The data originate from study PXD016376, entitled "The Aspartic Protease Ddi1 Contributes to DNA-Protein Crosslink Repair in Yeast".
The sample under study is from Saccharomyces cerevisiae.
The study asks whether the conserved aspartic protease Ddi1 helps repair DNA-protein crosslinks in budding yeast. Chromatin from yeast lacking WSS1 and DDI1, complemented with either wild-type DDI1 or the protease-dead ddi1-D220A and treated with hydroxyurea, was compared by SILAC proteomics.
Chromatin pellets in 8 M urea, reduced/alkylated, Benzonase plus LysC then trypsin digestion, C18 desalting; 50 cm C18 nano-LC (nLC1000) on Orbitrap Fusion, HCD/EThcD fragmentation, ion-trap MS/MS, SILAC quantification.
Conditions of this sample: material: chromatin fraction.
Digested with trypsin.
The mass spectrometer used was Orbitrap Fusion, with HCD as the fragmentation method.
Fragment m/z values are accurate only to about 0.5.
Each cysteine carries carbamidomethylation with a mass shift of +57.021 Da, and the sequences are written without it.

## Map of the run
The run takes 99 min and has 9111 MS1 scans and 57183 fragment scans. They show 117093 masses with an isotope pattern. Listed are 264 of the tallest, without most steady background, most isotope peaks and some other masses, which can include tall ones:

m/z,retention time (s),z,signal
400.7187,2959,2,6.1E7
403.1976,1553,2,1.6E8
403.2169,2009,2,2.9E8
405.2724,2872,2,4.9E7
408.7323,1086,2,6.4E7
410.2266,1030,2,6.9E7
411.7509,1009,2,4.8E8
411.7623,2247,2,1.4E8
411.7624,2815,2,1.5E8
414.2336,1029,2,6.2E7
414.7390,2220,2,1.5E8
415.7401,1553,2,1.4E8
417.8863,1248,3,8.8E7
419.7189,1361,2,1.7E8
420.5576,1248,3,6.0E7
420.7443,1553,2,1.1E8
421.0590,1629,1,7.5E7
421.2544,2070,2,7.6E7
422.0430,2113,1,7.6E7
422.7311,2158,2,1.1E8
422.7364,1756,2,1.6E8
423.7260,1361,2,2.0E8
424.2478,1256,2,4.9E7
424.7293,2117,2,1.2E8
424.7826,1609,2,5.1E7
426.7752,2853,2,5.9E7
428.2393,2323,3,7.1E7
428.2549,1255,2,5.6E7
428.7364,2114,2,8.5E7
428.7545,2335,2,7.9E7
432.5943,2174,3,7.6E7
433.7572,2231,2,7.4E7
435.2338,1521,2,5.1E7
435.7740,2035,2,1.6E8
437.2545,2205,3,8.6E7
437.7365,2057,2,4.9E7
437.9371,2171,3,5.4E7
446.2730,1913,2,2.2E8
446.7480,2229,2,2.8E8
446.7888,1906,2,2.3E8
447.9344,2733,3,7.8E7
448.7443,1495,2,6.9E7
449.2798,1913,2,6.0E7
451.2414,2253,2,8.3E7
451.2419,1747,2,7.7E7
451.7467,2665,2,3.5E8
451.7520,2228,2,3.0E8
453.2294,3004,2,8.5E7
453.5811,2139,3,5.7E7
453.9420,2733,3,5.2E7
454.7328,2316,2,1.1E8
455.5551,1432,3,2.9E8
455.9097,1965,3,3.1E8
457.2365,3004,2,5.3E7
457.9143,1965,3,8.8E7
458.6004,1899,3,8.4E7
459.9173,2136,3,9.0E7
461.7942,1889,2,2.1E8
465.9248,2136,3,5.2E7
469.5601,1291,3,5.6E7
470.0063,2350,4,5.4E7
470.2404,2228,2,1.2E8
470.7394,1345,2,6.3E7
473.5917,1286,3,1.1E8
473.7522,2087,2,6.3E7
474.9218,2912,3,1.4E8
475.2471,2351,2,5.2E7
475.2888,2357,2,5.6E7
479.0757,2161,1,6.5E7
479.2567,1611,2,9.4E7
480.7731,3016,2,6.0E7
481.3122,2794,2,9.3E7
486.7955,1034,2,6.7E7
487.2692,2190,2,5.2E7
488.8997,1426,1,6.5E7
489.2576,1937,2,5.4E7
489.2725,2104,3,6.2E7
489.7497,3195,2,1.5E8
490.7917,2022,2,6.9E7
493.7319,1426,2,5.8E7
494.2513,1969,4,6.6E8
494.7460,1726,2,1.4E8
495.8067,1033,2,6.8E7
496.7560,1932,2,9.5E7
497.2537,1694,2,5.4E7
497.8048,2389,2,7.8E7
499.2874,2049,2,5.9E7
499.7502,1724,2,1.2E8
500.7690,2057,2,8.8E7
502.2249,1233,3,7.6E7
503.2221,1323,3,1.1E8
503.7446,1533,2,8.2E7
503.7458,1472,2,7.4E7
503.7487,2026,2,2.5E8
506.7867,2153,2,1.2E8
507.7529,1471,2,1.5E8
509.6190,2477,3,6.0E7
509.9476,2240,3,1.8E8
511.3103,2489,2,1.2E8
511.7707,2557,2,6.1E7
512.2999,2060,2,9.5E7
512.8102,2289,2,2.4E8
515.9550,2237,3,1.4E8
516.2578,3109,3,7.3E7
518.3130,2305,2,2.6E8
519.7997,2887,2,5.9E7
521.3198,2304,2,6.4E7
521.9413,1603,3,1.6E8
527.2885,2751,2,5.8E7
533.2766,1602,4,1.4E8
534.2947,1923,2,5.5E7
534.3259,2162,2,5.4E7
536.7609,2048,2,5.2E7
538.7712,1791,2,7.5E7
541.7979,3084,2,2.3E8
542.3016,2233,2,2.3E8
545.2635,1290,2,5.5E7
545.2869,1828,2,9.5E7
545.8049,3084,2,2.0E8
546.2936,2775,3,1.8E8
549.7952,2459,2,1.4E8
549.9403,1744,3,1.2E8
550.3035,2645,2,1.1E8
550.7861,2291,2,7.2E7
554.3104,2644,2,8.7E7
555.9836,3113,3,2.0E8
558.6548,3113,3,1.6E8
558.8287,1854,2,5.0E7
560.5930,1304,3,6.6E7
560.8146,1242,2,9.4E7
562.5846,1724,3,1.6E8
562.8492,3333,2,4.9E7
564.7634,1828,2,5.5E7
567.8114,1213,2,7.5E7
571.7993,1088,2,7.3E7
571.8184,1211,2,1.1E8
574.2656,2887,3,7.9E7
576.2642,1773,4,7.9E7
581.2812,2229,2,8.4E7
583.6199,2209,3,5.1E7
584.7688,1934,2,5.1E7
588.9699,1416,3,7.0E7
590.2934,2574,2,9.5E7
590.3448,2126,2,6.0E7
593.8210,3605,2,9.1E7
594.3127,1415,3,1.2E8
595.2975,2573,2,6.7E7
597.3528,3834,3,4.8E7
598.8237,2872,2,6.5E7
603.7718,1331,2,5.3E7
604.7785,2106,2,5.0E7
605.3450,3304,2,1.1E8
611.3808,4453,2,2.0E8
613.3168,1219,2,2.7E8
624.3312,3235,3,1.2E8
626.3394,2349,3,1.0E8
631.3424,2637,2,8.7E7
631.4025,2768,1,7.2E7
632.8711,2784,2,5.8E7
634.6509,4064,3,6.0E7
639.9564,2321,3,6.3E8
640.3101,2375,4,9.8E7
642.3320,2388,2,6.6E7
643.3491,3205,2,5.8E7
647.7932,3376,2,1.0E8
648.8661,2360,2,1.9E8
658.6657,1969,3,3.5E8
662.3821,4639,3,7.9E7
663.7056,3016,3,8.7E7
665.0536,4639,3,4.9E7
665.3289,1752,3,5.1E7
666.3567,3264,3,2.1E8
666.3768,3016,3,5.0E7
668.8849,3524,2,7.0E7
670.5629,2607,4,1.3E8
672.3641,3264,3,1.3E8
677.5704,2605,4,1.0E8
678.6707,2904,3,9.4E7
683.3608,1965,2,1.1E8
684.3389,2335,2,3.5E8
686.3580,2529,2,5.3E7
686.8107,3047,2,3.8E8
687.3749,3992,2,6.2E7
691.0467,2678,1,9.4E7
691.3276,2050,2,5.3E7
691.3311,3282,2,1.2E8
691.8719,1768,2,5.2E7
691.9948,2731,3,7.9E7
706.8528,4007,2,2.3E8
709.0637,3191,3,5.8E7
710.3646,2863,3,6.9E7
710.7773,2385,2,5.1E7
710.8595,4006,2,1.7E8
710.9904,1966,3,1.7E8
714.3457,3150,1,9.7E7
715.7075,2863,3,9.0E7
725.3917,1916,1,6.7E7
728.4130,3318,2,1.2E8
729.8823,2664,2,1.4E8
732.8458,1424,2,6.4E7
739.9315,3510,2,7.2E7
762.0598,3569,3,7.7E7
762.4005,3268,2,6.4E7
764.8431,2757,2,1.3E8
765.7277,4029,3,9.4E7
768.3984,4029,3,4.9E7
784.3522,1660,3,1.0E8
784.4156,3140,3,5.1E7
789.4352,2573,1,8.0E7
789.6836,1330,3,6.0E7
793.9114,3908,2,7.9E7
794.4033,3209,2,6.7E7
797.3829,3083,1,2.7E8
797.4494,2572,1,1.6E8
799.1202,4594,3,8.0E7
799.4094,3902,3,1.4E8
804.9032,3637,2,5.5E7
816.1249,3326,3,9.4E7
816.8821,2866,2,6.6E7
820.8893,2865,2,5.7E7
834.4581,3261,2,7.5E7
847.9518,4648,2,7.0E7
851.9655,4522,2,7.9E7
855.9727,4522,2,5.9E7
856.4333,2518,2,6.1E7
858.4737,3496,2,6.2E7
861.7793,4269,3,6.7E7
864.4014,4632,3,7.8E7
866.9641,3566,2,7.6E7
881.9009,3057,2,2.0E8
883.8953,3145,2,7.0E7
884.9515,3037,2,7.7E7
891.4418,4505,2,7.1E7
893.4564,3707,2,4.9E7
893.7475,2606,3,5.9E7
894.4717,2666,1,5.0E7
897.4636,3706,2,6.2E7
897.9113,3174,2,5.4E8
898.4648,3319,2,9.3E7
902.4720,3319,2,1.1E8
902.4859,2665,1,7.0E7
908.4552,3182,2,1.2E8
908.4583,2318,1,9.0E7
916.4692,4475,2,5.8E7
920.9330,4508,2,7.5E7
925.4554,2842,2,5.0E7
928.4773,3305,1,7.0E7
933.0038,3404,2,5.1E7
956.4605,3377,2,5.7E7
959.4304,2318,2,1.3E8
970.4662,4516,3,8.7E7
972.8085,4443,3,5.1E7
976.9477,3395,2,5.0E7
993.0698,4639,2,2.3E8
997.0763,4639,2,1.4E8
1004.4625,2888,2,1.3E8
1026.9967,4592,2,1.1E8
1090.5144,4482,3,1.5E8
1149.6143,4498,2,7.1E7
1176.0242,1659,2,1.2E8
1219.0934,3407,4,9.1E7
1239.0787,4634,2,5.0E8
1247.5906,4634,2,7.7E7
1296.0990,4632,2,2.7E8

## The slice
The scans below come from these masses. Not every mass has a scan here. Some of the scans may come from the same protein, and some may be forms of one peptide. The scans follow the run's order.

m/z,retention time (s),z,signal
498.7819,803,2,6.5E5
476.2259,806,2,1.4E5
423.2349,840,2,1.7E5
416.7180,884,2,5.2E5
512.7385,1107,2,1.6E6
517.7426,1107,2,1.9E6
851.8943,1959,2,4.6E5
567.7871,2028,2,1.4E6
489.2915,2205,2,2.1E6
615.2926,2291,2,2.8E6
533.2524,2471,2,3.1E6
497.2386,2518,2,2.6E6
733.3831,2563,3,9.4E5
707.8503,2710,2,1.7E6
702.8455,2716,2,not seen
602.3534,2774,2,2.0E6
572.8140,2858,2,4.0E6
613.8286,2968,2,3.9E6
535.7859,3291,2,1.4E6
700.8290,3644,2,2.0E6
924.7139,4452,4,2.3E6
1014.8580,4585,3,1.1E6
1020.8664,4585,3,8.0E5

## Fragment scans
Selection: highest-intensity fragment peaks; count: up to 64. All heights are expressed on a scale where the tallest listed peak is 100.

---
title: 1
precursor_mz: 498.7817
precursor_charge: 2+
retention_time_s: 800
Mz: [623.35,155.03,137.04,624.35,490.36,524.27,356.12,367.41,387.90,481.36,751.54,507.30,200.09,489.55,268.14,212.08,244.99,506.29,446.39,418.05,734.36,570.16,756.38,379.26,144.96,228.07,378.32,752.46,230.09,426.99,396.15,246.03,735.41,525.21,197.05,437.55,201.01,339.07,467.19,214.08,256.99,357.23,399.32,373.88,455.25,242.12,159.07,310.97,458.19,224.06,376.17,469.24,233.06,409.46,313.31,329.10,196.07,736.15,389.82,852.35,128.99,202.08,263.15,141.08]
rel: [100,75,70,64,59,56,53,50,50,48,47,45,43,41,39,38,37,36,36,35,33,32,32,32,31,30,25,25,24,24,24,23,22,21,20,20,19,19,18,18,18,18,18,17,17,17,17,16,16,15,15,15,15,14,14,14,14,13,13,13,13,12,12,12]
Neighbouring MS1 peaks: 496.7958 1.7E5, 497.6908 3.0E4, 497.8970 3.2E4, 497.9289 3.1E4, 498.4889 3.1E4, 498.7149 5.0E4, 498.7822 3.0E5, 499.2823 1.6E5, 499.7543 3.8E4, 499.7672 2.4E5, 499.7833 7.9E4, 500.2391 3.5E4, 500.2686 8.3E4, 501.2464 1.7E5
Peak annotations:
m/z 155.03: y1 +K[Label:13C(6)15N(2)]
m/z 268.14: y2 +I
m/z 396.15: y3 +Q
m/z 524.27: y4 +Q
m/z 623.35: y5 +V
m/z 751.54: y6 +Q
m/z 376.17: y6^2
m/z 852.35: y7 +T
m/z 426.99: y7^2
m/z 144.96: b2 +SG
m/z 246.03: b3 +T
m/z 137.04: y1-H2O
m/z 228.07: b3-H2O
m/z 356.12: b4-H2O
m/z 455.25: y8^2 or b5-H2O
m/z 489.55: precursor-H2O^2
m/z 357.23: b4-H2O isotope
m/z 525.21: y4 isotope
m/z 752.46: y6 isotope
Plausible peptides:
  SGTQVQQIK[Label:13C(6)15N(2)] [confident]

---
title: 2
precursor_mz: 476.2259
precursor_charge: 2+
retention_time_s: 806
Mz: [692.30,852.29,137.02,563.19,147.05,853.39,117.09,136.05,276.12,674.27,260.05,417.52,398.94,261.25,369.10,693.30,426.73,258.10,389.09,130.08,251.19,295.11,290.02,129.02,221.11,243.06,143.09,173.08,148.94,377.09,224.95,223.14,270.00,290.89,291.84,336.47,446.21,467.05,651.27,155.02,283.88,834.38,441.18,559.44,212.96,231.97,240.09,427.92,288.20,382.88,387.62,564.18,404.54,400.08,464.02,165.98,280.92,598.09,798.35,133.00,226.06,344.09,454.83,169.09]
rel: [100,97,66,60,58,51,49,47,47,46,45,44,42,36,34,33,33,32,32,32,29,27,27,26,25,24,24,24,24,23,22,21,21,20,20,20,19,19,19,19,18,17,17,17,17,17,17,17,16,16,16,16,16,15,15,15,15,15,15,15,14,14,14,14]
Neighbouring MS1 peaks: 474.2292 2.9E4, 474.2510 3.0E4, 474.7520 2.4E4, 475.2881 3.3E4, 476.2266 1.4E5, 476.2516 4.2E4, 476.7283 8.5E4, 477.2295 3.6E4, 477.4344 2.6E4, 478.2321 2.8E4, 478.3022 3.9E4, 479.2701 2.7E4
Peak annotations:
m/z 147.05: y1 +K
m/z 276.12: y2 +E
m/z 692.30: y6
m/z 852.29: y7 +C
m/z 426.73: y7^2
m/z 260.05: b2 +VC
m/z 129.02: y1-H2O
m/z 231.97: a2
m/z 389.09: b3 or y3
m/z 563.19: y5 or b5
m/z 467.05: precursor-H2O^2
m/z 693.30: y6 isotope
m/z 853.39: y7 isotope
Plausible peptides:
  VCESSIEK [confident]

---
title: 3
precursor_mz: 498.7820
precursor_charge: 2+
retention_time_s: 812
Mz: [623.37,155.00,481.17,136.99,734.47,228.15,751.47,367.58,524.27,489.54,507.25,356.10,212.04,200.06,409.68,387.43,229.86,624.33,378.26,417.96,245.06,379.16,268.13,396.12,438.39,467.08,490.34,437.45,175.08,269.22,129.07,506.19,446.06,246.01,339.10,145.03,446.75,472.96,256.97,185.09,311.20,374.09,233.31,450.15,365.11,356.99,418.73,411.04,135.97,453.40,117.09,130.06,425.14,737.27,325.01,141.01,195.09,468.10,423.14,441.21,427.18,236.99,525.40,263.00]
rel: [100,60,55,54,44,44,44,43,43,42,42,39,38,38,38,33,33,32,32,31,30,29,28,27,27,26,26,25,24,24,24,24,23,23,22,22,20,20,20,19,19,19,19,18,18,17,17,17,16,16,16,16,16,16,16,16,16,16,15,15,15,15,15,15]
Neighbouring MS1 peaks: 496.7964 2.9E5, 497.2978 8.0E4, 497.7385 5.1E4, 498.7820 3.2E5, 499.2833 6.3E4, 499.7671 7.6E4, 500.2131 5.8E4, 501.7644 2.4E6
The same precursor as scan 1 and at about the same time. Shared peaks include scan 1's b2, b3, y1, y2, y3, y4, y5 and y6.
Peak annotations:
m/z 155.00: y1 +K[Label:13C(6)15N(2)]
m/z 268.13: y2 +I
m/z 396.12: y3 +Q
m/z 524.27: y4 +Q
m/z 623.37: y5 +V
m/z 751.47: y6 +Q
m/z 145.03: b2 +SG
m/z 246.01: b3 +T
m/z 374.09: b4 +Q
m/z 136.99: y1-H2O
m/z 378.26: y3-H2O
m/z 356.10: b4-H2O
m/z 117.09: a2
m/z 489.54: precursor-H2O^2
m/z 525.40: y4 isotope
m/z 624.33: y5 isotope
Plausible peptides:
  SGTQVQQIK[Label:13C(6)15N(2)] [confident]

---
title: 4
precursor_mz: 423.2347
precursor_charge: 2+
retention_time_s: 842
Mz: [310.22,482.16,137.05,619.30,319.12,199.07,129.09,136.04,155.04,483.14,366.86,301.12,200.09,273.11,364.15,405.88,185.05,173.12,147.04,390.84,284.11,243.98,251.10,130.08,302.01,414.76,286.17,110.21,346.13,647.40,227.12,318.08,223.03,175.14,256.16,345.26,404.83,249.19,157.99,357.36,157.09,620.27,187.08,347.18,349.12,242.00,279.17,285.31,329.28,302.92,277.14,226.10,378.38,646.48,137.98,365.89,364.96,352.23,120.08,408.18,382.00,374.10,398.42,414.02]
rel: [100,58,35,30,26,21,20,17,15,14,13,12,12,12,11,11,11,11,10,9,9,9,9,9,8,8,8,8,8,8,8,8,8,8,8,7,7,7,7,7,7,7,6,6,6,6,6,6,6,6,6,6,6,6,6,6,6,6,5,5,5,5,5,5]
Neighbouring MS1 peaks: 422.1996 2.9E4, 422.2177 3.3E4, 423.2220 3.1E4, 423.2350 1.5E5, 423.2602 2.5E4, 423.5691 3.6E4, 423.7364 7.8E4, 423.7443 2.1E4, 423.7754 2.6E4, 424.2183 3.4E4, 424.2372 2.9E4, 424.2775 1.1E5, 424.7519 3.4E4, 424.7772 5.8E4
Peak annotations:
m/z 175.14: y1 +R
m/z 319.12: y3 +GS
m/z 482.16: y4 +Y
m/z 619.30: y5 +H
m/z 310.22: y5^2
m/z 366.86: y6^2 +L
m/z 227.12: b2 +LL
m/z 364.15: b3 +H
m/z 157.09: y1-H2O
m/z 346.13: b3-H2O
m/z 199.07: a2
m/z 301.12: y3-H2O or y5-H2O^2
m/z 110.21: imm. H
m/z 136.04: imm. Y
m/z 483.14: y4 isotope
m/z 620.27: y5 isotope
Plausible peptides:
  LLHYGSR [fairly confident]

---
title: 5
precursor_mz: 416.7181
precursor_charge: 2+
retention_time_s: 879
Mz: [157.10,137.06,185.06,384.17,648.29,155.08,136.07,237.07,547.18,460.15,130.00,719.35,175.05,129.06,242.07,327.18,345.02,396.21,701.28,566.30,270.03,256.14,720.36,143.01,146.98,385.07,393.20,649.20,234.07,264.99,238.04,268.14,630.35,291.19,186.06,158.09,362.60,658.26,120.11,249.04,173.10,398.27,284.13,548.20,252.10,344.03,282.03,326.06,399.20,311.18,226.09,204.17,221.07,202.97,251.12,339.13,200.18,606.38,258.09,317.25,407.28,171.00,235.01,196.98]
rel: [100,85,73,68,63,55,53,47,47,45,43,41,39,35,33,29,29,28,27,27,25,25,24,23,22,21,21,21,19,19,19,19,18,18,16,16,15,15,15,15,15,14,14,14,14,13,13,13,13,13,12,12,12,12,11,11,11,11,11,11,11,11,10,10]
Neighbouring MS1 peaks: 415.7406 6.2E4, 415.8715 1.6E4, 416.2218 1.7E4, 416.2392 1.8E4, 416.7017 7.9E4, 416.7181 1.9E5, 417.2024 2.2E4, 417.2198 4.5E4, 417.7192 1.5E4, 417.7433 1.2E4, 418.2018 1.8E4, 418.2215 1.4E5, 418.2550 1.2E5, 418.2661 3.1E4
Peak annotations:
m/z 155.08: y1 +K[Label:13C(6)15N(2)]
m/z 270.03: y2 +D
m/z 327.18: y3 +G
m/z 384.17: y4 +G
m/z 547.18: y5 +Y
m/z 648.29: y6 +T
m/z 719.35: y7 +A
m/z 185.06: b2 +LA
m/z 137.06: y1-H2O
m/z 252.10: y2-H2O
m/z 701.28: y7-H2O
m/z 268.14: b3-H2O
m/z 157.10: a2
m/z 258.09: a3
m/z 136.07: imm. Y
m/z 385.07: y4 isotope
m/z 548.20: y5 isotope
m/z 649.20: y6 isotope
m/z 720.36: y7 isotope
Plausible peptides:
  LATYGGDK[Label:13C(6)15N(2)] [confident]

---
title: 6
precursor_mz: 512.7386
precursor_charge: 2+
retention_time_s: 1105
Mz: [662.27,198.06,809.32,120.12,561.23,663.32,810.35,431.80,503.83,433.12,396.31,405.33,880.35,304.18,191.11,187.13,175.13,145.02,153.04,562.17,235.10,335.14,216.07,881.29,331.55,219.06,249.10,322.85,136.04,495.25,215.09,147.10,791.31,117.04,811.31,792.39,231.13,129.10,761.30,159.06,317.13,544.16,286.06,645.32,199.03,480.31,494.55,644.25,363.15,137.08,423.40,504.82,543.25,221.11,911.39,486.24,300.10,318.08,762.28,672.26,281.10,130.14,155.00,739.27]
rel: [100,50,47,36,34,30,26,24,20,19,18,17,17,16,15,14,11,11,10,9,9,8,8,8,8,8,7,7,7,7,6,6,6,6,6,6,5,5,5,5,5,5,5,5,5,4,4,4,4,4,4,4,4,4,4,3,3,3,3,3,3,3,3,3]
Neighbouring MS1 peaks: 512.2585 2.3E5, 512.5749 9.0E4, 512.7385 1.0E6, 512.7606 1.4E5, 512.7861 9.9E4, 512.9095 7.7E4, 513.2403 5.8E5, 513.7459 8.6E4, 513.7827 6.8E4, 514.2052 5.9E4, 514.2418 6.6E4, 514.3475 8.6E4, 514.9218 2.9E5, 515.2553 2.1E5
Peak annotations:
m/z 175.13: y1 +R
m/z 304.18: y2 +E
m/z 433.12: y3 +E
m/z 561.23: y4 +Q
m/z 281.10: y4^2
m/z 662.27: y5 +T
m/z 809.32: y6 +F
m/z 405.33: y6^2
m/z 880.35: y7 +A
m/z 145.02: b2 +GS
m/z 216.07: b3 +A
m/z 363.15: b4 +F
m/z 286.06: y2-H2O
m/z 543.25: y4-H2O
m/z 544.16: y4-NH3
m/z 644.25: y5-H2O
m/z 645.32: y5-NH3
m/z 791.31: y6-H2O
m/z 396.31: y6-H2O^2
m/z 431.80: y7-H2O^2
m/z 198.06: b3-H2O
m/z 117.04: a2
m/z 335.14: a4
m/z 503.83: precursor-H2O^2
m/z 120.12: imm. F
m/z 562.17: y4 isotope
m/z 663.32: y5 isotope
m/z 810.35: y6 isotope
m/z 881.29: y7 isotope
Plausible peptides:
  GSAFTQEER [confident]

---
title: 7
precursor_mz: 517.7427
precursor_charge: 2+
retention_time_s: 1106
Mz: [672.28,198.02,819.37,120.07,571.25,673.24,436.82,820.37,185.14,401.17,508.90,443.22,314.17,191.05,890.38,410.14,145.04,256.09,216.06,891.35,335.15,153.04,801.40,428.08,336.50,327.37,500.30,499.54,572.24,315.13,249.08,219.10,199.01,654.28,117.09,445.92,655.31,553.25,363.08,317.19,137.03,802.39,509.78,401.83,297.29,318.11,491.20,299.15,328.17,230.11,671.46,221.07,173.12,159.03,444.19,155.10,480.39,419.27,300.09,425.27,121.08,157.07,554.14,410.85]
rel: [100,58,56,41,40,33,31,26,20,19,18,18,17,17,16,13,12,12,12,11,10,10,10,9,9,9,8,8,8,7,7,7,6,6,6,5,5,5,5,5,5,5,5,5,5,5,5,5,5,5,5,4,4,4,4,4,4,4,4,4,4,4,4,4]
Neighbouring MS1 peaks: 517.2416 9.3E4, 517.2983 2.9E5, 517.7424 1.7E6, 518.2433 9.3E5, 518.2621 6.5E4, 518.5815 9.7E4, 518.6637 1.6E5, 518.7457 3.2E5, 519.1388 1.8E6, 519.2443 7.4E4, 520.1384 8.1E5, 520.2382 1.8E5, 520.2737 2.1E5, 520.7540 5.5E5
Relative to scan 6, this peptide measures about 10.01 Da heavier. Shared peaks include scan 6's b2, b3 and b4. Shifted by that mass: that scan's y1 to 185.14, y2 to 314.17, y3 to 443.22, y4 to 571.25, y5 to 672.28.
Peak annotations:
m/z 185.14: y1 +R[Label:13C(6)15N(4)]
m/z 314.17: y2 +E
m/z 443.22: y3 +E
m/z 571.25: y4 +Q
m/z 672.28: y5 +T
m/z 819.37: y6 +F
m/z 410.14: y6^2
m/z 890.38: y7 +A
m/z 145.04: b2 +GS
m/z 216.06: b3 +A
m/z 363.08: b4 +F
m/z 425.27: y3-H2O
m/z 553.25: y4-H2O
m/z 654.28: y5-H2O
m/z 801.40: y6-H2O
m/z 401.17: y6-H2O^2
m/z 436.82: y7-H2O^2
m/z 198.02: b3-H2O
m/z 117.09: a2
m/z 335.15: a4
m/z 508.90: precursor-H2O^2
m/z 120.07: imm. F
m/z 444.19: y3 isotope
m/z 572.24: y4 isotope
m/z 673.24: y5 isotope
m/z 820.37: y6 isotope
m/z 891.35: y7 isotope
Plausible peptides:
  GSAFTQEER[Label:13C(6)15N(4)] [confident]

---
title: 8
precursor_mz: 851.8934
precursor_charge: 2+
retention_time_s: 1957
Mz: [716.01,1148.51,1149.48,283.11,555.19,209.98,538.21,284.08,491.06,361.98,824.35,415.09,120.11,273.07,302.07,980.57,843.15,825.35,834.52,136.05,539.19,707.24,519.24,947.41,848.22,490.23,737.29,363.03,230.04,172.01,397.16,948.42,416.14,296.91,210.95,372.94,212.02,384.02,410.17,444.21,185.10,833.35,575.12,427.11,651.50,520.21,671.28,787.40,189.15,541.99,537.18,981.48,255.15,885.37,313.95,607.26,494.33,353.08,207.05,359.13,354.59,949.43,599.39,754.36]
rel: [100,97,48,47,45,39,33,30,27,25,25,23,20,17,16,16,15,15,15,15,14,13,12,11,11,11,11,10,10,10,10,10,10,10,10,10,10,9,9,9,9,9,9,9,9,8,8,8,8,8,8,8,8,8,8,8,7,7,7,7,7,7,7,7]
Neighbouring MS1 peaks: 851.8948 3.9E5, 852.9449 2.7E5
Peak annotations:
m/z 519.24: y4
m/z 737.29: y6 +SM
m/z 824.35: y7 +S
m/z 1148.51: y10 +PNI
m/z 716.01: y13^2 +PGQ
m/z 273.07: b3 +TGN
m/z 427.11: b5 +PG
m/z 555.19: b6 +Q
m/z 255.15: b3-H2O
m/z 353.08: b4-NH3
m/z 410.17: b5-NH3
m/z 537.18: b6-H2O
m/z 538.21: b6-NH3
m/z 843.15: precursor-H2O^2
m/z 539.19: b6-NH3 isotope
m/z 825.35: y7 isotope
m/z 1149.48: y10 isotope
Plausible peptides:
  TGNPGQPNISSMESQR [fairly confident]

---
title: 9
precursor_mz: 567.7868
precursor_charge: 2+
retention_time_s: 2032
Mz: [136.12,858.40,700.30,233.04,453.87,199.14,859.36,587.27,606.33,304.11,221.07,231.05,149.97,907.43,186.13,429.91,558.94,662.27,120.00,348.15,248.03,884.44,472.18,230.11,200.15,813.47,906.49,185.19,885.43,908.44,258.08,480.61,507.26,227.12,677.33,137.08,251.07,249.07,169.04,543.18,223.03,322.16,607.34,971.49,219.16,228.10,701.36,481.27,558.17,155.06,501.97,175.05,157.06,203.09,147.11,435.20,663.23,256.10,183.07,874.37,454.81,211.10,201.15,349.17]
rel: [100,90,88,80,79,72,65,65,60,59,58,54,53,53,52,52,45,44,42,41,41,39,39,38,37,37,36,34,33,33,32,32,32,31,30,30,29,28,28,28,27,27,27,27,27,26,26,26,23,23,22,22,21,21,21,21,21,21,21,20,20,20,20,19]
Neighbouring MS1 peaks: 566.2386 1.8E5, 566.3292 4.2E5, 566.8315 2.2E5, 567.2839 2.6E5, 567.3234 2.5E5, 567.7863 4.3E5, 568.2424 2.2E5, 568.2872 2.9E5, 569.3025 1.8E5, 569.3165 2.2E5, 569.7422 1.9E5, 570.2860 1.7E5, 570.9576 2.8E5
Peak annotations:
m/z 185.19: y1 +R[Label:13C(6)15N(4)]
m/z 256.10: y2 +A
m/z 472.18: y4 +SE
m/z 587.27: y5 +D
m/z 700.30: y6 +I
m/z 813.47: y7 +L
m/z 884.44: y8 +A
m/z 971.49: y9 +S
m/z 251.07: b2 +YS
m/z 322.16: b3 +A
m/z 435.20: b4 +L
m/z 233.04: b2-H2O
m/z 304.11: b3-H2O
m/z 223.03: a2
m/z 558.94: precursor-H2O^2
m/z 701.36: y6 isotope
Plausible peptides:
  YSALIDSEAR[Label:13C(6)15N(4)] [confident]

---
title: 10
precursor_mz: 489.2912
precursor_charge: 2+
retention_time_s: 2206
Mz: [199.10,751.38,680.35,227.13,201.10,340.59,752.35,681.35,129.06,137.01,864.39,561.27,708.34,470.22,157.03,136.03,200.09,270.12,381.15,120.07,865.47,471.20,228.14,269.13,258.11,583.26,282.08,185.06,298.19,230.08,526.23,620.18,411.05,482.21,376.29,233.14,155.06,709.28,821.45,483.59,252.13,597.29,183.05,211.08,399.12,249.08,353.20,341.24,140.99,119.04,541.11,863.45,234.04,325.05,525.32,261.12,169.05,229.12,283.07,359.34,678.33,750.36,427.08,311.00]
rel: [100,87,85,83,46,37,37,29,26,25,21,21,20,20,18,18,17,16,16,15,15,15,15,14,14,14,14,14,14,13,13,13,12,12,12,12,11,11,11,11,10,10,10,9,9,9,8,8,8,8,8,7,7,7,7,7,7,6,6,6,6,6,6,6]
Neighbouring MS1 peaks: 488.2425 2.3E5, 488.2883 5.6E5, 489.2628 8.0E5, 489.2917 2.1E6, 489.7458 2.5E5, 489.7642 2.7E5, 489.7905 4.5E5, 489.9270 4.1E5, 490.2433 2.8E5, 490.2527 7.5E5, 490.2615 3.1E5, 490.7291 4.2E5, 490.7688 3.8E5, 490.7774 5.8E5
Peak annotations:
m/z 155.06: y1 +K[Label:13C(6)15N(2)]
m/z 270.12: y2 +D
m/z 399.12: y3 +E
m/z 470.22: y4 +A
m/z 583.26: y5 +L
m/z 680.35: y6 +P
m/z 340.59: y6^2
m/z 751.38: y7 +A
m/z 376.29: y7^2
m/z 864.39: y8 +L
m/z 227.13: b2 +IL
m/z 298.19: b3 +A
m/z 708.34: b7
m/z 137.01: y1-H2O
m/z 252.13: y2-H2O
m/z 381.15: y3-H2O
m/z 561.27: b6-H2O
m/z 199.10: a2
m/z 681.35: y6 isotope
m/z 709.28: b7 isotope
m/z 752.35: y7 isotope
Plausible peptides:
  ILAPLAEDK[Label:13C(6)15N(2)] [confident]

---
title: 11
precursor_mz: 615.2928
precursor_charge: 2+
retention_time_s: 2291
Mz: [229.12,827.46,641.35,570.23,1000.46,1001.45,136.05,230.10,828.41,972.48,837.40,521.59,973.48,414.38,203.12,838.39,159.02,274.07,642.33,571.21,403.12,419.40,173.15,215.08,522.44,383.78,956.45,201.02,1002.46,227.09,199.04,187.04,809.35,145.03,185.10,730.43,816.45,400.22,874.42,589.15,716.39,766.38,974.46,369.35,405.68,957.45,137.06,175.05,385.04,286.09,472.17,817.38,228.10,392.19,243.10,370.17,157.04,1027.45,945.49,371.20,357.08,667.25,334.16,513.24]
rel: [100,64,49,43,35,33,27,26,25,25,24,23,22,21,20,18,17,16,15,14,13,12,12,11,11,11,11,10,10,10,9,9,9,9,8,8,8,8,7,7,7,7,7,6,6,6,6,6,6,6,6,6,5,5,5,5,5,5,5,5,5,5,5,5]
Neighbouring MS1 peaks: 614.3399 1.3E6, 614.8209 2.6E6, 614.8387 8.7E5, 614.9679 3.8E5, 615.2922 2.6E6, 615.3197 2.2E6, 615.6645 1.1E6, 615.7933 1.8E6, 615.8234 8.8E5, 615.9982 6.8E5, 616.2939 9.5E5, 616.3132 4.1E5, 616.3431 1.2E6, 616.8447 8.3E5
Peak annotations:
m/z 185.10: y1 +R[Label:13C(6)15N(4)]
m/z 286.09: y2 +T
m/z 400.22: y3 +N
m/z 513.24: y4 +I
m/z 570.23: y5 +G
m/z 641.35: y6 +A
m/z 827.46: y7 +W
m/z 414.38: y7^2
m/z 956.45: y8 +E
m/z 203.12: b2 +SD
m/z 274.07: b3 +A
m/z 403.12: b4 +E
m/z 589.15: b5 +W
m/z 809.35: y7-H2O
m/z 385.04: b4-H2O
m/z 175.05: a2
m/z 159.02: imm. W
m/z 642.33: y6 isotope
m/z 828.41: y7 isotope
m/z 957.45: y8 isotope
Plausible peptides:
  SDAEWAGINTR[Label:13C(6)15N(4)] [confident]

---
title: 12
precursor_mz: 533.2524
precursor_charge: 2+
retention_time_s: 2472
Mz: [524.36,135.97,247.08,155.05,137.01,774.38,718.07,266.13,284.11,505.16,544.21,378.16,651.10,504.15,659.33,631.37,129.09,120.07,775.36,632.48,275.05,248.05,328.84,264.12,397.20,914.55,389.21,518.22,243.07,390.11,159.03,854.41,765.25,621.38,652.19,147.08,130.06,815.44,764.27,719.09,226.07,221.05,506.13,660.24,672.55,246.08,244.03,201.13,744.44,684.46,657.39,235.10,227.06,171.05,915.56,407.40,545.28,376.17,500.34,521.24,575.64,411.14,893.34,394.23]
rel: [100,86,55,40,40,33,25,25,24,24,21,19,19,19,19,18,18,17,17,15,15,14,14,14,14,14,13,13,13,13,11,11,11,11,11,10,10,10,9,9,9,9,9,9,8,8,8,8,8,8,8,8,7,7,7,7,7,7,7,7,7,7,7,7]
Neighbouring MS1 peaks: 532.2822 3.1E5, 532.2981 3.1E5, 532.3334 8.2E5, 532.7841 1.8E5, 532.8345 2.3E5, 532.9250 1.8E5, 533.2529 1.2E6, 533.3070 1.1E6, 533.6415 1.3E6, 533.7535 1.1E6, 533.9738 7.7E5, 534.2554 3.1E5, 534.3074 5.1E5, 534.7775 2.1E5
Peak annotations:
m/z 155.05: y1 +K[Label:13C(6)15N(2)]
m/z 284.11: y2 +E
m/z 397.20: y3 +L
m/z 544.21: y4 +F
m/z 659.33: y5 +D
m/z 774.38: y6 +D
m/z 266.13: y2-H2O
m/z 275.05: b2-NH3
m/z 504.15: b4-H2O
m/z 505.16: b4-NH3
m/z 651.10: b5-H2O
m/z 764.27: b6-H2O
m/z 765.25: b6-NH3
m/z 893.34: b7-H2O
m/z 264.12: a2
m/z 524.36: precursor-H2O^2
m/z 120.07: imm. F
m/z 135.97: imm. Y
m/z 506.13: b4-NH3 isotope
m/z 545.28: y4 isotope
m/z 660.24: y5 isotope
m/z 775.36: y6 isotope
Plausible peptides:
  QYDDFLEK[Label:13C(6)15N(2)] [confident]

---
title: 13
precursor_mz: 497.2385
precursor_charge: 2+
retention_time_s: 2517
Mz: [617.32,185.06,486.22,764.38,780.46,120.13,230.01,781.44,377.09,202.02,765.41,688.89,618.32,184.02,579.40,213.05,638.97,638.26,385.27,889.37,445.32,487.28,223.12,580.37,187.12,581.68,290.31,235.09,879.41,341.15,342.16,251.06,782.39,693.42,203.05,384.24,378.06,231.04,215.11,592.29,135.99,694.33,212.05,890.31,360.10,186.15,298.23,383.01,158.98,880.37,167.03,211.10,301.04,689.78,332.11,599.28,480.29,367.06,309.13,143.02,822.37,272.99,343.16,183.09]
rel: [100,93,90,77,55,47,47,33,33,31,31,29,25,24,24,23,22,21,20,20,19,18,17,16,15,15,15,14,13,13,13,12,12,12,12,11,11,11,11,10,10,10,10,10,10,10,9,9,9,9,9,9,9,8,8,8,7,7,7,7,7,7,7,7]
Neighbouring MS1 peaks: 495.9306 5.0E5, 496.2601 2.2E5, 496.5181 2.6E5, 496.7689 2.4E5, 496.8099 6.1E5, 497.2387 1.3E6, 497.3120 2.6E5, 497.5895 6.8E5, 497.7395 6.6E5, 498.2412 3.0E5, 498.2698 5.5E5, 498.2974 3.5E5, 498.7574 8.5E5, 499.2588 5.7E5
Peak annotations:
m/z 185.06: y1 +R[Label:13C(6)15N(4)]
m/z 298.23: y2 +L
m/z 385.27: y3 +S
m/z 486.22: y4 +T
m/z 617.32: y5 +M
m/z 309.13: y5^2
m/z 764.38: y6 +F
m/z 879.41: y7 +D
m/z 230.01: b2 +ND
m/z 377.09: b3 +F
m/z 167.03: y1-H2O
m/z 367.06: y3-H2O
m/z 599.28: y5-H2O
m/z 212.05: b2-H2O
m/z 213.05: b2-NH3
m/z 360.10: b3-NH3
m/z 202.02: a2
m/z 480.29: a4
m/z 120.13: imm. F
m/z 378.06: b3 isotope
m/z 487.28: y4 isotope
m/z 618.32: y5 isotope
m/z 765.41: y6 isotope
m/z 880.37: y7 isotope
Plausible peptides:
  NDFMTSLR[Label:13C(6)15N(4)] [confident]

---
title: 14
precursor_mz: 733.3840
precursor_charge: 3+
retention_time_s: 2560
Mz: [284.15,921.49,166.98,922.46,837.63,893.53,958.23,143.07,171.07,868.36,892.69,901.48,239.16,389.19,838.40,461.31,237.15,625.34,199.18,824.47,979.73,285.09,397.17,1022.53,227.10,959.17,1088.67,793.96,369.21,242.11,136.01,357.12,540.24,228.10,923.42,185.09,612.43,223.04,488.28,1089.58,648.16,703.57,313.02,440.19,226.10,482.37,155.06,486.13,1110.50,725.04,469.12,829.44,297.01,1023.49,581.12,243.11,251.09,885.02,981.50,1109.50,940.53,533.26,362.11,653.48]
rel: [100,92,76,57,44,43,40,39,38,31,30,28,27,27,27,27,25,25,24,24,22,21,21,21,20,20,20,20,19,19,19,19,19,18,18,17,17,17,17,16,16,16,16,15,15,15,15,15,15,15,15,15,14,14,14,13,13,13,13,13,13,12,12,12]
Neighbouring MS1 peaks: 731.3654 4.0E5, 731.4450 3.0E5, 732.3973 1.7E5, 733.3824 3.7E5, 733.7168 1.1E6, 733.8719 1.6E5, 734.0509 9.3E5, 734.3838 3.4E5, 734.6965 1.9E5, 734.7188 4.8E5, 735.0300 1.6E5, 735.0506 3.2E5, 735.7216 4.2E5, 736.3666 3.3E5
Peak annotations:
m/z 155.06: y1 +K[Label:13C(6)15N(2)]
m/z 226.10: y2 +A
m/z 389.19: y3 +Y
m/z 488.28: y4 +V
m/z 625.34: y5 +H
m/z 824.47: y7 +AQ
m/z 921.49: y8 +P
m/z 461.31: y8^2
m/z 1022.53: y9 +T
m/z 1109.50: y10 +S
m/z 648.16: y12^2 +AN
m/z 793.96: y14^2 +YE
m/z 837.63: y15^2 +S
m/z 901.48: y16^2 +Q
m/z 958.23: y17^2 +L
m/z 171.07: b2 +GL
m/z 284.15: b3 +I
m/z 397.17: b4 +L
m/z 143.07: a2
m/z 612.43: y11^2 or b6
m/z 136.01: imm. Y
m/z 922.46: y8 isotope
m/z 1023.49: y9 isotope
Plausible peptides:
  GLILQSYEANSTPAQHVYAK[Label:13C(6)15N(2)] [confident]

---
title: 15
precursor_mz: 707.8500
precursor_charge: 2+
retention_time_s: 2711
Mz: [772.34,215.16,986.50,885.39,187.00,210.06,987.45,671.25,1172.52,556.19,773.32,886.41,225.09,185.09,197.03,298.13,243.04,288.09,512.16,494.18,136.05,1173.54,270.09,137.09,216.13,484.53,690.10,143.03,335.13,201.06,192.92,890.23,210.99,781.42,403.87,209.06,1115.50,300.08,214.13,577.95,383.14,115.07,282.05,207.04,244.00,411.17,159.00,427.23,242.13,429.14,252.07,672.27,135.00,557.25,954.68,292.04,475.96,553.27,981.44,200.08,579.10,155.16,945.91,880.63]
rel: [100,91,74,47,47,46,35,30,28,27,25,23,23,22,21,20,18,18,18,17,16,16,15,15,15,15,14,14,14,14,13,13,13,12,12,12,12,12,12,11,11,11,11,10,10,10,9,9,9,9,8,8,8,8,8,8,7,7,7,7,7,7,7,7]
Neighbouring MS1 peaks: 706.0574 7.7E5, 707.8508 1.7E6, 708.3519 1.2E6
Peak annotations:
m/z 185.09: y1 +R[Label:13C(6)15N(4)]
m/z 298.13: y2 +L
m/z 427.23: y3 +E
m/z 556.19: y4 +E
m/z 671.25: y5 +D
m/z 772.34: y6 +T
m/z 885.39: y7 +L
m/z 986.50: y8 +T
m/z 1115.50: y9 +E
m/z 1172.52: y10 +G
m/z 243.04: b2 +EL
m/z 300.08: b3 +G
m/z 429.14: b4 +E
m/z 225.09: b2-H2O
m/z 282.05: b3-H2O
m/z 411.17: b4-H2O
m/z 512.16: b5-H2O
m/z 215.16: a2
m/z 557.25: y4 isotope
m/z 672.27: y5 isotope
m/z 773.32: y6 isotope
m/z 886.41: y7 isotope
m/z 987.45: y8 isotope
m/z 1173.54: y10 isotope
Plausible peptides:
  ELGETLTDEELR[Label:13C(6)15N(4)] [confident]

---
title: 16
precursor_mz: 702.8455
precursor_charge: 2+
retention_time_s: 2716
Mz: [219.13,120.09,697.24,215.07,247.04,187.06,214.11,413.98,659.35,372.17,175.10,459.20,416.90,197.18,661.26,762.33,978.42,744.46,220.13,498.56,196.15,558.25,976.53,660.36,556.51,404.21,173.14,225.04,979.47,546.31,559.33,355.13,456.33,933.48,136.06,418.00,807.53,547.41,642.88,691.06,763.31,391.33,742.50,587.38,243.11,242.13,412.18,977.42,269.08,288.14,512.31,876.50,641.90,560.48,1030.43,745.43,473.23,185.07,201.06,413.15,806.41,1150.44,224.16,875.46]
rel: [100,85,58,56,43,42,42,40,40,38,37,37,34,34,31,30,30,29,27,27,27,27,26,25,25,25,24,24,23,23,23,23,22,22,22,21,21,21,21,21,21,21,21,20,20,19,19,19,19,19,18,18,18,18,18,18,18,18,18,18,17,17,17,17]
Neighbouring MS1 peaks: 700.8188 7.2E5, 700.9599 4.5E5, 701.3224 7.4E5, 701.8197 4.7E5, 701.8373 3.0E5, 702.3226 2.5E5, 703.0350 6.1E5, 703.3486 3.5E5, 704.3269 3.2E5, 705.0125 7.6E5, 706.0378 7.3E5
Against scan 15, the neutral mass is about 10.01 Da lighter. Shared peaks include scan 15's b2. Shifted by that mass: scan 15's y1 to 175.10, y2 to 288.14, y4 to 546.31, y5 to 661.26, y6 to 762.33.
Peak annotations:
m/z 175.10: y1 +R
m/z 288.14: y2 +L
m/z 546.31: y4 +EE
m/z 661.26: y5 +D
m/z 762.33: y6 +T
m/z 875.46: y7 +L
m/z 976.53: y8 +T
m/z 243.11: b2 +EL
m/z 225.04: b2-H2O
m/z 215.07: a2
m/z 977.42: y8 isotope
Plausible peptides:
  ELGETLTDEELR [confident]

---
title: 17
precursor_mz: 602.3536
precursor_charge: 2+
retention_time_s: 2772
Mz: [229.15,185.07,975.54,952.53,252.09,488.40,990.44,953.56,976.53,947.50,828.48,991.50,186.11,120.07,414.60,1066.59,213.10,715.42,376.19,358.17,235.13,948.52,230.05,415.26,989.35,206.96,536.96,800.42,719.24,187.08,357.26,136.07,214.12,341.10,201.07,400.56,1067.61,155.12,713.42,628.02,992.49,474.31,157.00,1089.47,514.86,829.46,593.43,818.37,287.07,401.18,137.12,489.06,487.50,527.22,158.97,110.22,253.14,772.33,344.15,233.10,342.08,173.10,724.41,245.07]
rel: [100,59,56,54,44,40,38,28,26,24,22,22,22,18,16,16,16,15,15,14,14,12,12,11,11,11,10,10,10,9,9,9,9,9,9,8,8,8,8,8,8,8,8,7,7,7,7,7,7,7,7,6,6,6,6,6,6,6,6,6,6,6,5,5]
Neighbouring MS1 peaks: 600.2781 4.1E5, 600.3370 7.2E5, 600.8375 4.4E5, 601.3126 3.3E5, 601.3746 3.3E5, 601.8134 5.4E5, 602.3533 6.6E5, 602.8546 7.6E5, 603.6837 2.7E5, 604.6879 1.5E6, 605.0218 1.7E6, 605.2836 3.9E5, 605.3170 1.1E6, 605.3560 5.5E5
Peak annotations:
m/z 229.15: y2 +PL
m/z 376.19: y3 +F
m/z 952.53: y8
m/z 1066.59: y9 +N
m/z 252.09: b2 +HN
m/z 715.42: b6
m/z 828.48: b7 +I
m/z 975.54: b8 +F
m/z 488.40: b8^2
m/z 536.96: b9^2 +P
m/z 235.13: b2-NH3
m/z 947.50: a8
m/z 358.17: y3-H2O or b6^2
m/z 593.43: precursor-H2O^2
m/z 120.07: imm. F
m/z 829.46: b7 isotope
m/z 953.56: y8 isotope
m/z 976.53: b8 isotope
m/z 1067.61: y9 isotope
Plausible peptides:
  HNPRPIIFPL [confident]

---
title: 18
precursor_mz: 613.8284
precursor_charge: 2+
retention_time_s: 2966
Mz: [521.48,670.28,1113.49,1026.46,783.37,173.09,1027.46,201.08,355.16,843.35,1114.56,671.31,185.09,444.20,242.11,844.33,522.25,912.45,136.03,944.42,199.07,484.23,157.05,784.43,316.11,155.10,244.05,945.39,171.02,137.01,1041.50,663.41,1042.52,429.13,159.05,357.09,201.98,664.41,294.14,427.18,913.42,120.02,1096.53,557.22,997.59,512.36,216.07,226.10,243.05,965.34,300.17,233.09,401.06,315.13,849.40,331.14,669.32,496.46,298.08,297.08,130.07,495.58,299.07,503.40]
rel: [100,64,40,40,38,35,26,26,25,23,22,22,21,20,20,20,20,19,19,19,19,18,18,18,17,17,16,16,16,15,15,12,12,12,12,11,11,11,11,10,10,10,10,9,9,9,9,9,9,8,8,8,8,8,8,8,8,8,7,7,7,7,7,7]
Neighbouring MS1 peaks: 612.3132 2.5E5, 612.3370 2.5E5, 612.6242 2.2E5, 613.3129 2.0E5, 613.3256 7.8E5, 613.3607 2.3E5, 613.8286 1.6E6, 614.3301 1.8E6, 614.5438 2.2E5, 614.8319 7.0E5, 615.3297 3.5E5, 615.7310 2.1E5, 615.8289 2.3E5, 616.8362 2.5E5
Peak annotations:
m/z 155.10: y1 +K[Label:13C(6)15N(2)]
m/z 242.11: y2 +S
m/z 355.16: y3 +L
m/z 484.23: y4 +E
m/z 670.28: y5 +W
m/z 783.37: y6 +I
m/z 912.45: y7 +E
m/z 1026.46: y8 +N
m/z 1113.49: y9 +S
m/z 201.08: b2 +LS
m/z 315.13: b3 +N
m/z 444.20: b4 +E
m/z 557.22: b5 +I
m/z 297.08: b3-H2O
m/z 298.08: b3-NH3
m/z 427.18: b4-NH3
m/z 173.09: a2
m/z 159.05: imm. W
m/z 671.31: y5 isotope
m/z 784.43: y6 isotope
m/z 913.42: y7 isotope
m/z 1027.46: y8 isotope
m/z 1114.56: y9 isotope
Plausible peptides:
  LSNEIWELSK[Label:13C(6)15N(2)] [confident]

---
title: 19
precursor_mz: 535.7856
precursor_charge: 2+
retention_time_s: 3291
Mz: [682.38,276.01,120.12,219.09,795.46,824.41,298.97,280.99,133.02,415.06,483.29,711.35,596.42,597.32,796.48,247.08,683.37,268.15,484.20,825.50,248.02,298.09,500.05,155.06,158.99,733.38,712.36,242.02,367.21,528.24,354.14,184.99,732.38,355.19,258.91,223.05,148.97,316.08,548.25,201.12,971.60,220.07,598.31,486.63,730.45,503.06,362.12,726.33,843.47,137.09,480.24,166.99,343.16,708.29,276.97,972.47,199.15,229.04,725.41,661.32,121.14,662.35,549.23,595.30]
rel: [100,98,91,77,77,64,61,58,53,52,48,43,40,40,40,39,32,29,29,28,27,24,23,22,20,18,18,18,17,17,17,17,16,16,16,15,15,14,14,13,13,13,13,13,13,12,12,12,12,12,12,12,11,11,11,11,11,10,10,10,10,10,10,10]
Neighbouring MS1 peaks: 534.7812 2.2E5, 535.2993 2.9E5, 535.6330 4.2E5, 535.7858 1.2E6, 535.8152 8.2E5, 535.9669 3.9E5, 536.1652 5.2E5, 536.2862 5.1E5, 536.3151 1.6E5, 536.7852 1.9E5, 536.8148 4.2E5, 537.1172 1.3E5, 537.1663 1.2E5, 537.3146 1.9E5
Peak annotations:
m/z 155.06: y1 +K[Label:13C(6)15N(2)]
m/z 268.15: y2 +L
m/z 367.21: y3 +V
m/z 480.24: y4 +L
m/z 595.30: y5 +D
m/z 682.38: y6 +S
m/z 795.46: y7 +I
m/z 276.01: b2 +DC
m/z 137.09: y1-H2O
m/z 683.37: y6 isotope
m/z 796.48: y7 isotope
Plausible peptides:
  DCISDLVLK[Label:13C(6)15N(2)] [confident]

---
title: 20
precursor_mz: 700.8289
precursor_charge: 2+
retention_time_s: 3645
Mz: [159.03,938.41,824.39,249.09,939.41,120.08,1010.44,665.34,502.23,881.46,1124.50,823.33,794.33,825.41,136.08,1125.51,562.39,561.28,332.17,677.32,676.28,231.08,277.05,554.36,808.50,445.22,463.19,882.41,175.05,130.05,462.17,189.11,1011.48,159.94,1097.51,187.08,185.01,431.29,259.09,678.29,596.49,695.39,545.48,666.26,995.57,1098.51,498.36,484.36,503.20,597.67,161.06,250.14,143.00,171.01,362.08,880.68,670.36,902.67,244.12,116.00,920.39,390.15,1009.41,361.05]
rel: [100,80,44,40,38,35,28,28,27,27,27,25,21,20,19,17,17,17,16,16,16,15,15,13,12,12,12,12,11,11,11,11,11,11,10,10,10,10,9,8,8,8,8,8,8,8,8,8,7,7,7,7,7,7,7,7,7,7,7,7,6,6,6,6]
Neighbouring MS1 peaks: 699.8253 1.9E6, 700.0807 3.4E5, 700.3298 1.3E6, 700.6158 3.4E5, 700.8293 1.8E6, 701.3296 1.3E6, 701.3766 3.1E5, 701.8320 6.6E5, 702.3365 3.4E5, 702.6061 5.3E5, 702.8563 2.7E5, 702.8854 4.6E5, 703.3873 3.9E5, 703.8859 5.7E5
Peak annotations:
m/z 185.01: y1 +R[Label:13C(6)15N(4)]
m/z 332.17: y2 +F
m/z 431.29: y3 +V
m/z 502.23: y4 +A
m/z 665.34: y5 +Y
m/z 794.33: y6 +E
m/z 881.46: y7 +S
m/z 938.41: y8 +G
m/z 1124.50: y9 +W
m/z 277.05: b2 +EF
m/z 463.19: b3 +W
m/z 484.36: y4-H2O
m/z 920.39: y8-H2O
m/z 259.09: b2-H2O
m/z 445.22: b3-H2O
m/z 249.09: a2
m/z 120.08: imm. F
m/z 136.08: imm. Y
m/z 159.03: imm. W
m/z 666.26: y5 isotope
m/z 882.41: y7 isotope
m/z 939.41: y8 isotope
m/z 1125.51: y9 isotope
Plausible peptides:
  EFWGSEYAVFR[Label:13C(6)15N(4)] [confident]

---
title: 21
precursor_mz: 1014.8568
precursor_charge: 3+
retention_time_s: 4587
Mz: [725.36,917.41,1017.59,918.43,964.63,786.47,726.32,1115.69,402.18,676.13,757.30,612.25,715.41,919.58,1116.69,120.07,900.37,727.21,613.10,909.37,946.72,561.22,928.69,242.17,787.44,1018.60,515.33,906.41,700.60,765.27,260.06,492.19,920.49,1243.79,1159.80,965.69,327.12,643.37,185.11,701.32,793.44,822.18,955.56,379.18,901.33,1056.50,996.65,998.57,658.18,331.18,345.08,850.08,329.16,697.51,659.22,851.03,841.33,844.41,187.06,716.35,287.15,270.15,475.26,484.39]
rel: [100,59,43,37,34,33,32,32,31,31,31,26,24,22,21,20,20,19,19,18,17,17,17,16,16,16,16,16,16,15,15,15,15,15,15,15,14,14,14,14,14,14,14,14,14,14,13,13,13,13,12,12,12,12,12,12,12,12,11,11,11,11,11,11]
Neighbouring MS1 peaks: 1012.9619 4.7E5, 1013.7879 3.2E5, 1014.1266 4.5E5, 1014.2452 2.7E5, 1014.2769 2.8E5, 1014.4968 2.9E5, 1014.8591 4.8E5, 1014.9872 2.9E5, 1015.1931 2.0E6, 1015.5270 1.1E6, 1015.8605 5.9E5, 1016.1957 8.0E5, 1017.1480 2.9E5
Peak annotations:
m/z 260.06: y2 +LK
m/z 331.18: y3 +A
m/z 402.18: y4 +A
m/z 515.33: y5 +I
m/z 715.41: y7 +SL
m/z 786.47: y8 +A
m/z 917.41: y9 +M
m/z 1115.69: y11 +VV
m/z 1243.79: y13 +GA
m/z 701.32: y15^2 +GT
m/z 765.27: y16^2 +Q
m/z 822.18: y17^2 +I
m/z 1159.80: y23^2
m/z 612.25: b4
m/z 725.36: b5 +L
m/z 909.37: b7 +PS
m/z 1056.50: b8 +F
m/z 643.37: b10^2 +ND
m/z 757.30: b12^2 +DI
m/z 850.08: b14^2 +QG
m/z 900.37: b15^2 +T
m/z 964.63: b17^2 +GA
m/z 998.57: y10-H2O
m/z 955.56: b17-H2O^2
m/z 242.17: y2-H2O or b3^2
m/z 120.07: imm. F
m/z 716.35: y7 isotope
m/z 726.32: b5 isotope
m/z 787.44: y8 isotope
m/z 918.43: y9 isotope
m/z 1116.69: y11 isotope
Plausible peptides:
  YRYELPSFNDDIQGTGAVVMASLIAALK [confident]

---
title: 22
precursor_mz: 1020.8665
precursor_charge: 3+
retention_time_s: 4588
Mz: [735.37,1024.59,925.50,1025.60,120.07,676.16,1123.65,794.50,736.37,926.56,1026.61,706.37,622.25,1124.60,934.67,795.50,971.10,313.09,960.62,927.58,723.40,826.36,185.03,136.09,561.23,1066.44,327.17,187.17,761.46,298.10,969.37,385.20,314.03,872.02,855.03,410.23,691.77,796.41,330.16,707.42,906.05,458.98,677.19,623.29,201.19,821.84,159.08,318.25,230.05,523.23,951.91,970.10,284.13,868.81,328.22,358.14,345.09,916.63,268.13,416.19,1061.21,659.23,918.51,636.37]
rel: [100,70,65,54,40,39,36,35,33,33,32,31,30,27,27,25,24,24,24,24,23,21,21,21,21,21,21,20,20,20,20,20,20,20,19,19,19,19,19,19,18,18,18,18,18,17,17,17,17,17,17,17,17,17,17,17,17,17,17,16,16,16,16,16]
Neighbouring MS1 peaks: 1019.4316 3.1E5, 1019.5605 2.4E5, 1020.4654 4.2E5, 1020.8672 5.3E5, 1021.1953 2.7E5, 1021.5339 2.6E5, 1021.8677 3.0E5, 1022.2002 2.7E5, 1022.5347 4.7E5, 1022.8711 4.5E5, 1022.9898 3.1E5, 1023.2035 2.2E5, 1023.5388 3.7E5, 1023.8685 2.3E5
Peak annotations:
m/z 268.13: y2 +LK[Label:13C(6)15N(2)]
m/z 410.23: y4 +AA
m/z 523.23: y5 +I
m/z 636.37: y6 +L
m/z 723.40: y7 +S
m/z 794.50: y8 +A
m/z 925.50: y9 +M
m/z 1024.59: y10 +V
m/z 1123.65: y11 +V
m/z 330.16: b2 +YR[Label:13C(6)15N(4)]
m/z 622.25: b4 +YE
m/z 735.37: b5 +L
m/z 1066.44: b8 +PSF
m/z 855.03: b14^2
m/z 969.37: b17^2 +TGA
m/z 313.09: b2-NH3
m/z 826.36: b13^2 or y17^2
m/z 120.07: imm. F
m/z 136.09: imm. Y
m/z 736.37: b5 isotope
m/z 926.56: y9 isotope
m/z 1025.60: y10 isotope
m/z 1124.60: y11 isotope
Plausible peptides:
  YR[Label:13C(6)15N(4)]YELPSFNDDIQGTGAVVMASLIAALK[Label:13C(6)15N(2)] [confident]

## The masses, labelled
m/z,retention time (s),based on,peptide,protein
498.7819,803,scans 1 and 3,SGTQVQQIK[Label:13C(6)15N(2)],PUF6
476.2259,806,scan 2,VCESSIEK,PUF6
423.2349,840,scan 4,LLHYGSR,PUF6
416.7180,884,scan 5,LATYGGDK[Label:13C(6)15N(2)],MAE1
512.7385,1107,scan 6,GSAFTQEER,MAE1
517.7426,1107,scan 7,GSAFTQEER[Label:13C(6)15N(4)],MAE1
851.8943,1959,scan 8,TGNPGQPNISSMESQR,PDC2
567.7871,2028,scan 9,YSALIDSEAR[Label:13C(6)15N(4)],ASK10 (or a close relative)
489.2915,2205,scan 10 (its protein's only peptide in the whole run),ILAPLAEDK[Label:13C(6)15N(2)],HOM2 (rests on one peptide)
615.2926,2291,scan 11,SDAEWAGINTR[Label:13C(6)15N(4)],MAE1
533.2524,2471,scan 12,QYDDFLEK[Label:13C(6)15N(2)],MAE1
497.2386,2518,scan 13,NDFMTSLR[Label:13C(6)15N(4)],MAE1
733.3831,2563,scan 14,GLILQSYEANSTPAQHVYAK[Label:13C(6)15N(2)],MAE1
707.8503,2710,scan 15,ELGETLTDEELR[Label:13C(6)15N(4)],CDC31
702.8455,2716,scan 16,ELGETLTDEELR,CDC31
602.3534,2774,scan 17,HNPRPIIFPL,MAE1
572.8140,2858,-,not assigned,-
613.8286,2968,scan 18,LSNEIWELSK[Label:13C(6)15N(2)],PUF6
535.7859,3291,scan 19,DCISDLVLK[Label:13C(6)15N(2)],PUF6
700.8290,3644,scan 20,EFWGSEYAVFR[Label:13C(6)15N(4)],PUF6
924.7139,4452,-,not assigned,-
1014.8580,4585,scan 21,YRYELPSFNDDIQGTGAVVMASLIAALK,MAE1
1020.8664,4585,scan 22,YR[Label:13C(6)15N(4)]YELPSFNDDIQGTGAVVMASLIAALK[Label:13C(6)15N(2)],MAE1

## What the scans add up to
- Scans 1, 2, 3, 4, 18, 19 and 20: 6 peptides of Pumilio homology domain family member 6 (PUF6, Q04373). These scans cover residues 120-128, 149-167, 213-219, 265-275 and 286-293 of its 656 residues.
- Scans 5, 6, 7, 11, 12, 13, 14, 17, 21 and 22: 8 peptides of NAD-dependent malic enzyme, mitochondrial (MAE1, P36013). These scans cover residues 112-120, 157-164, 222-229, 306-313, 344-371, 423-453 and 488-497 of its 669 residues.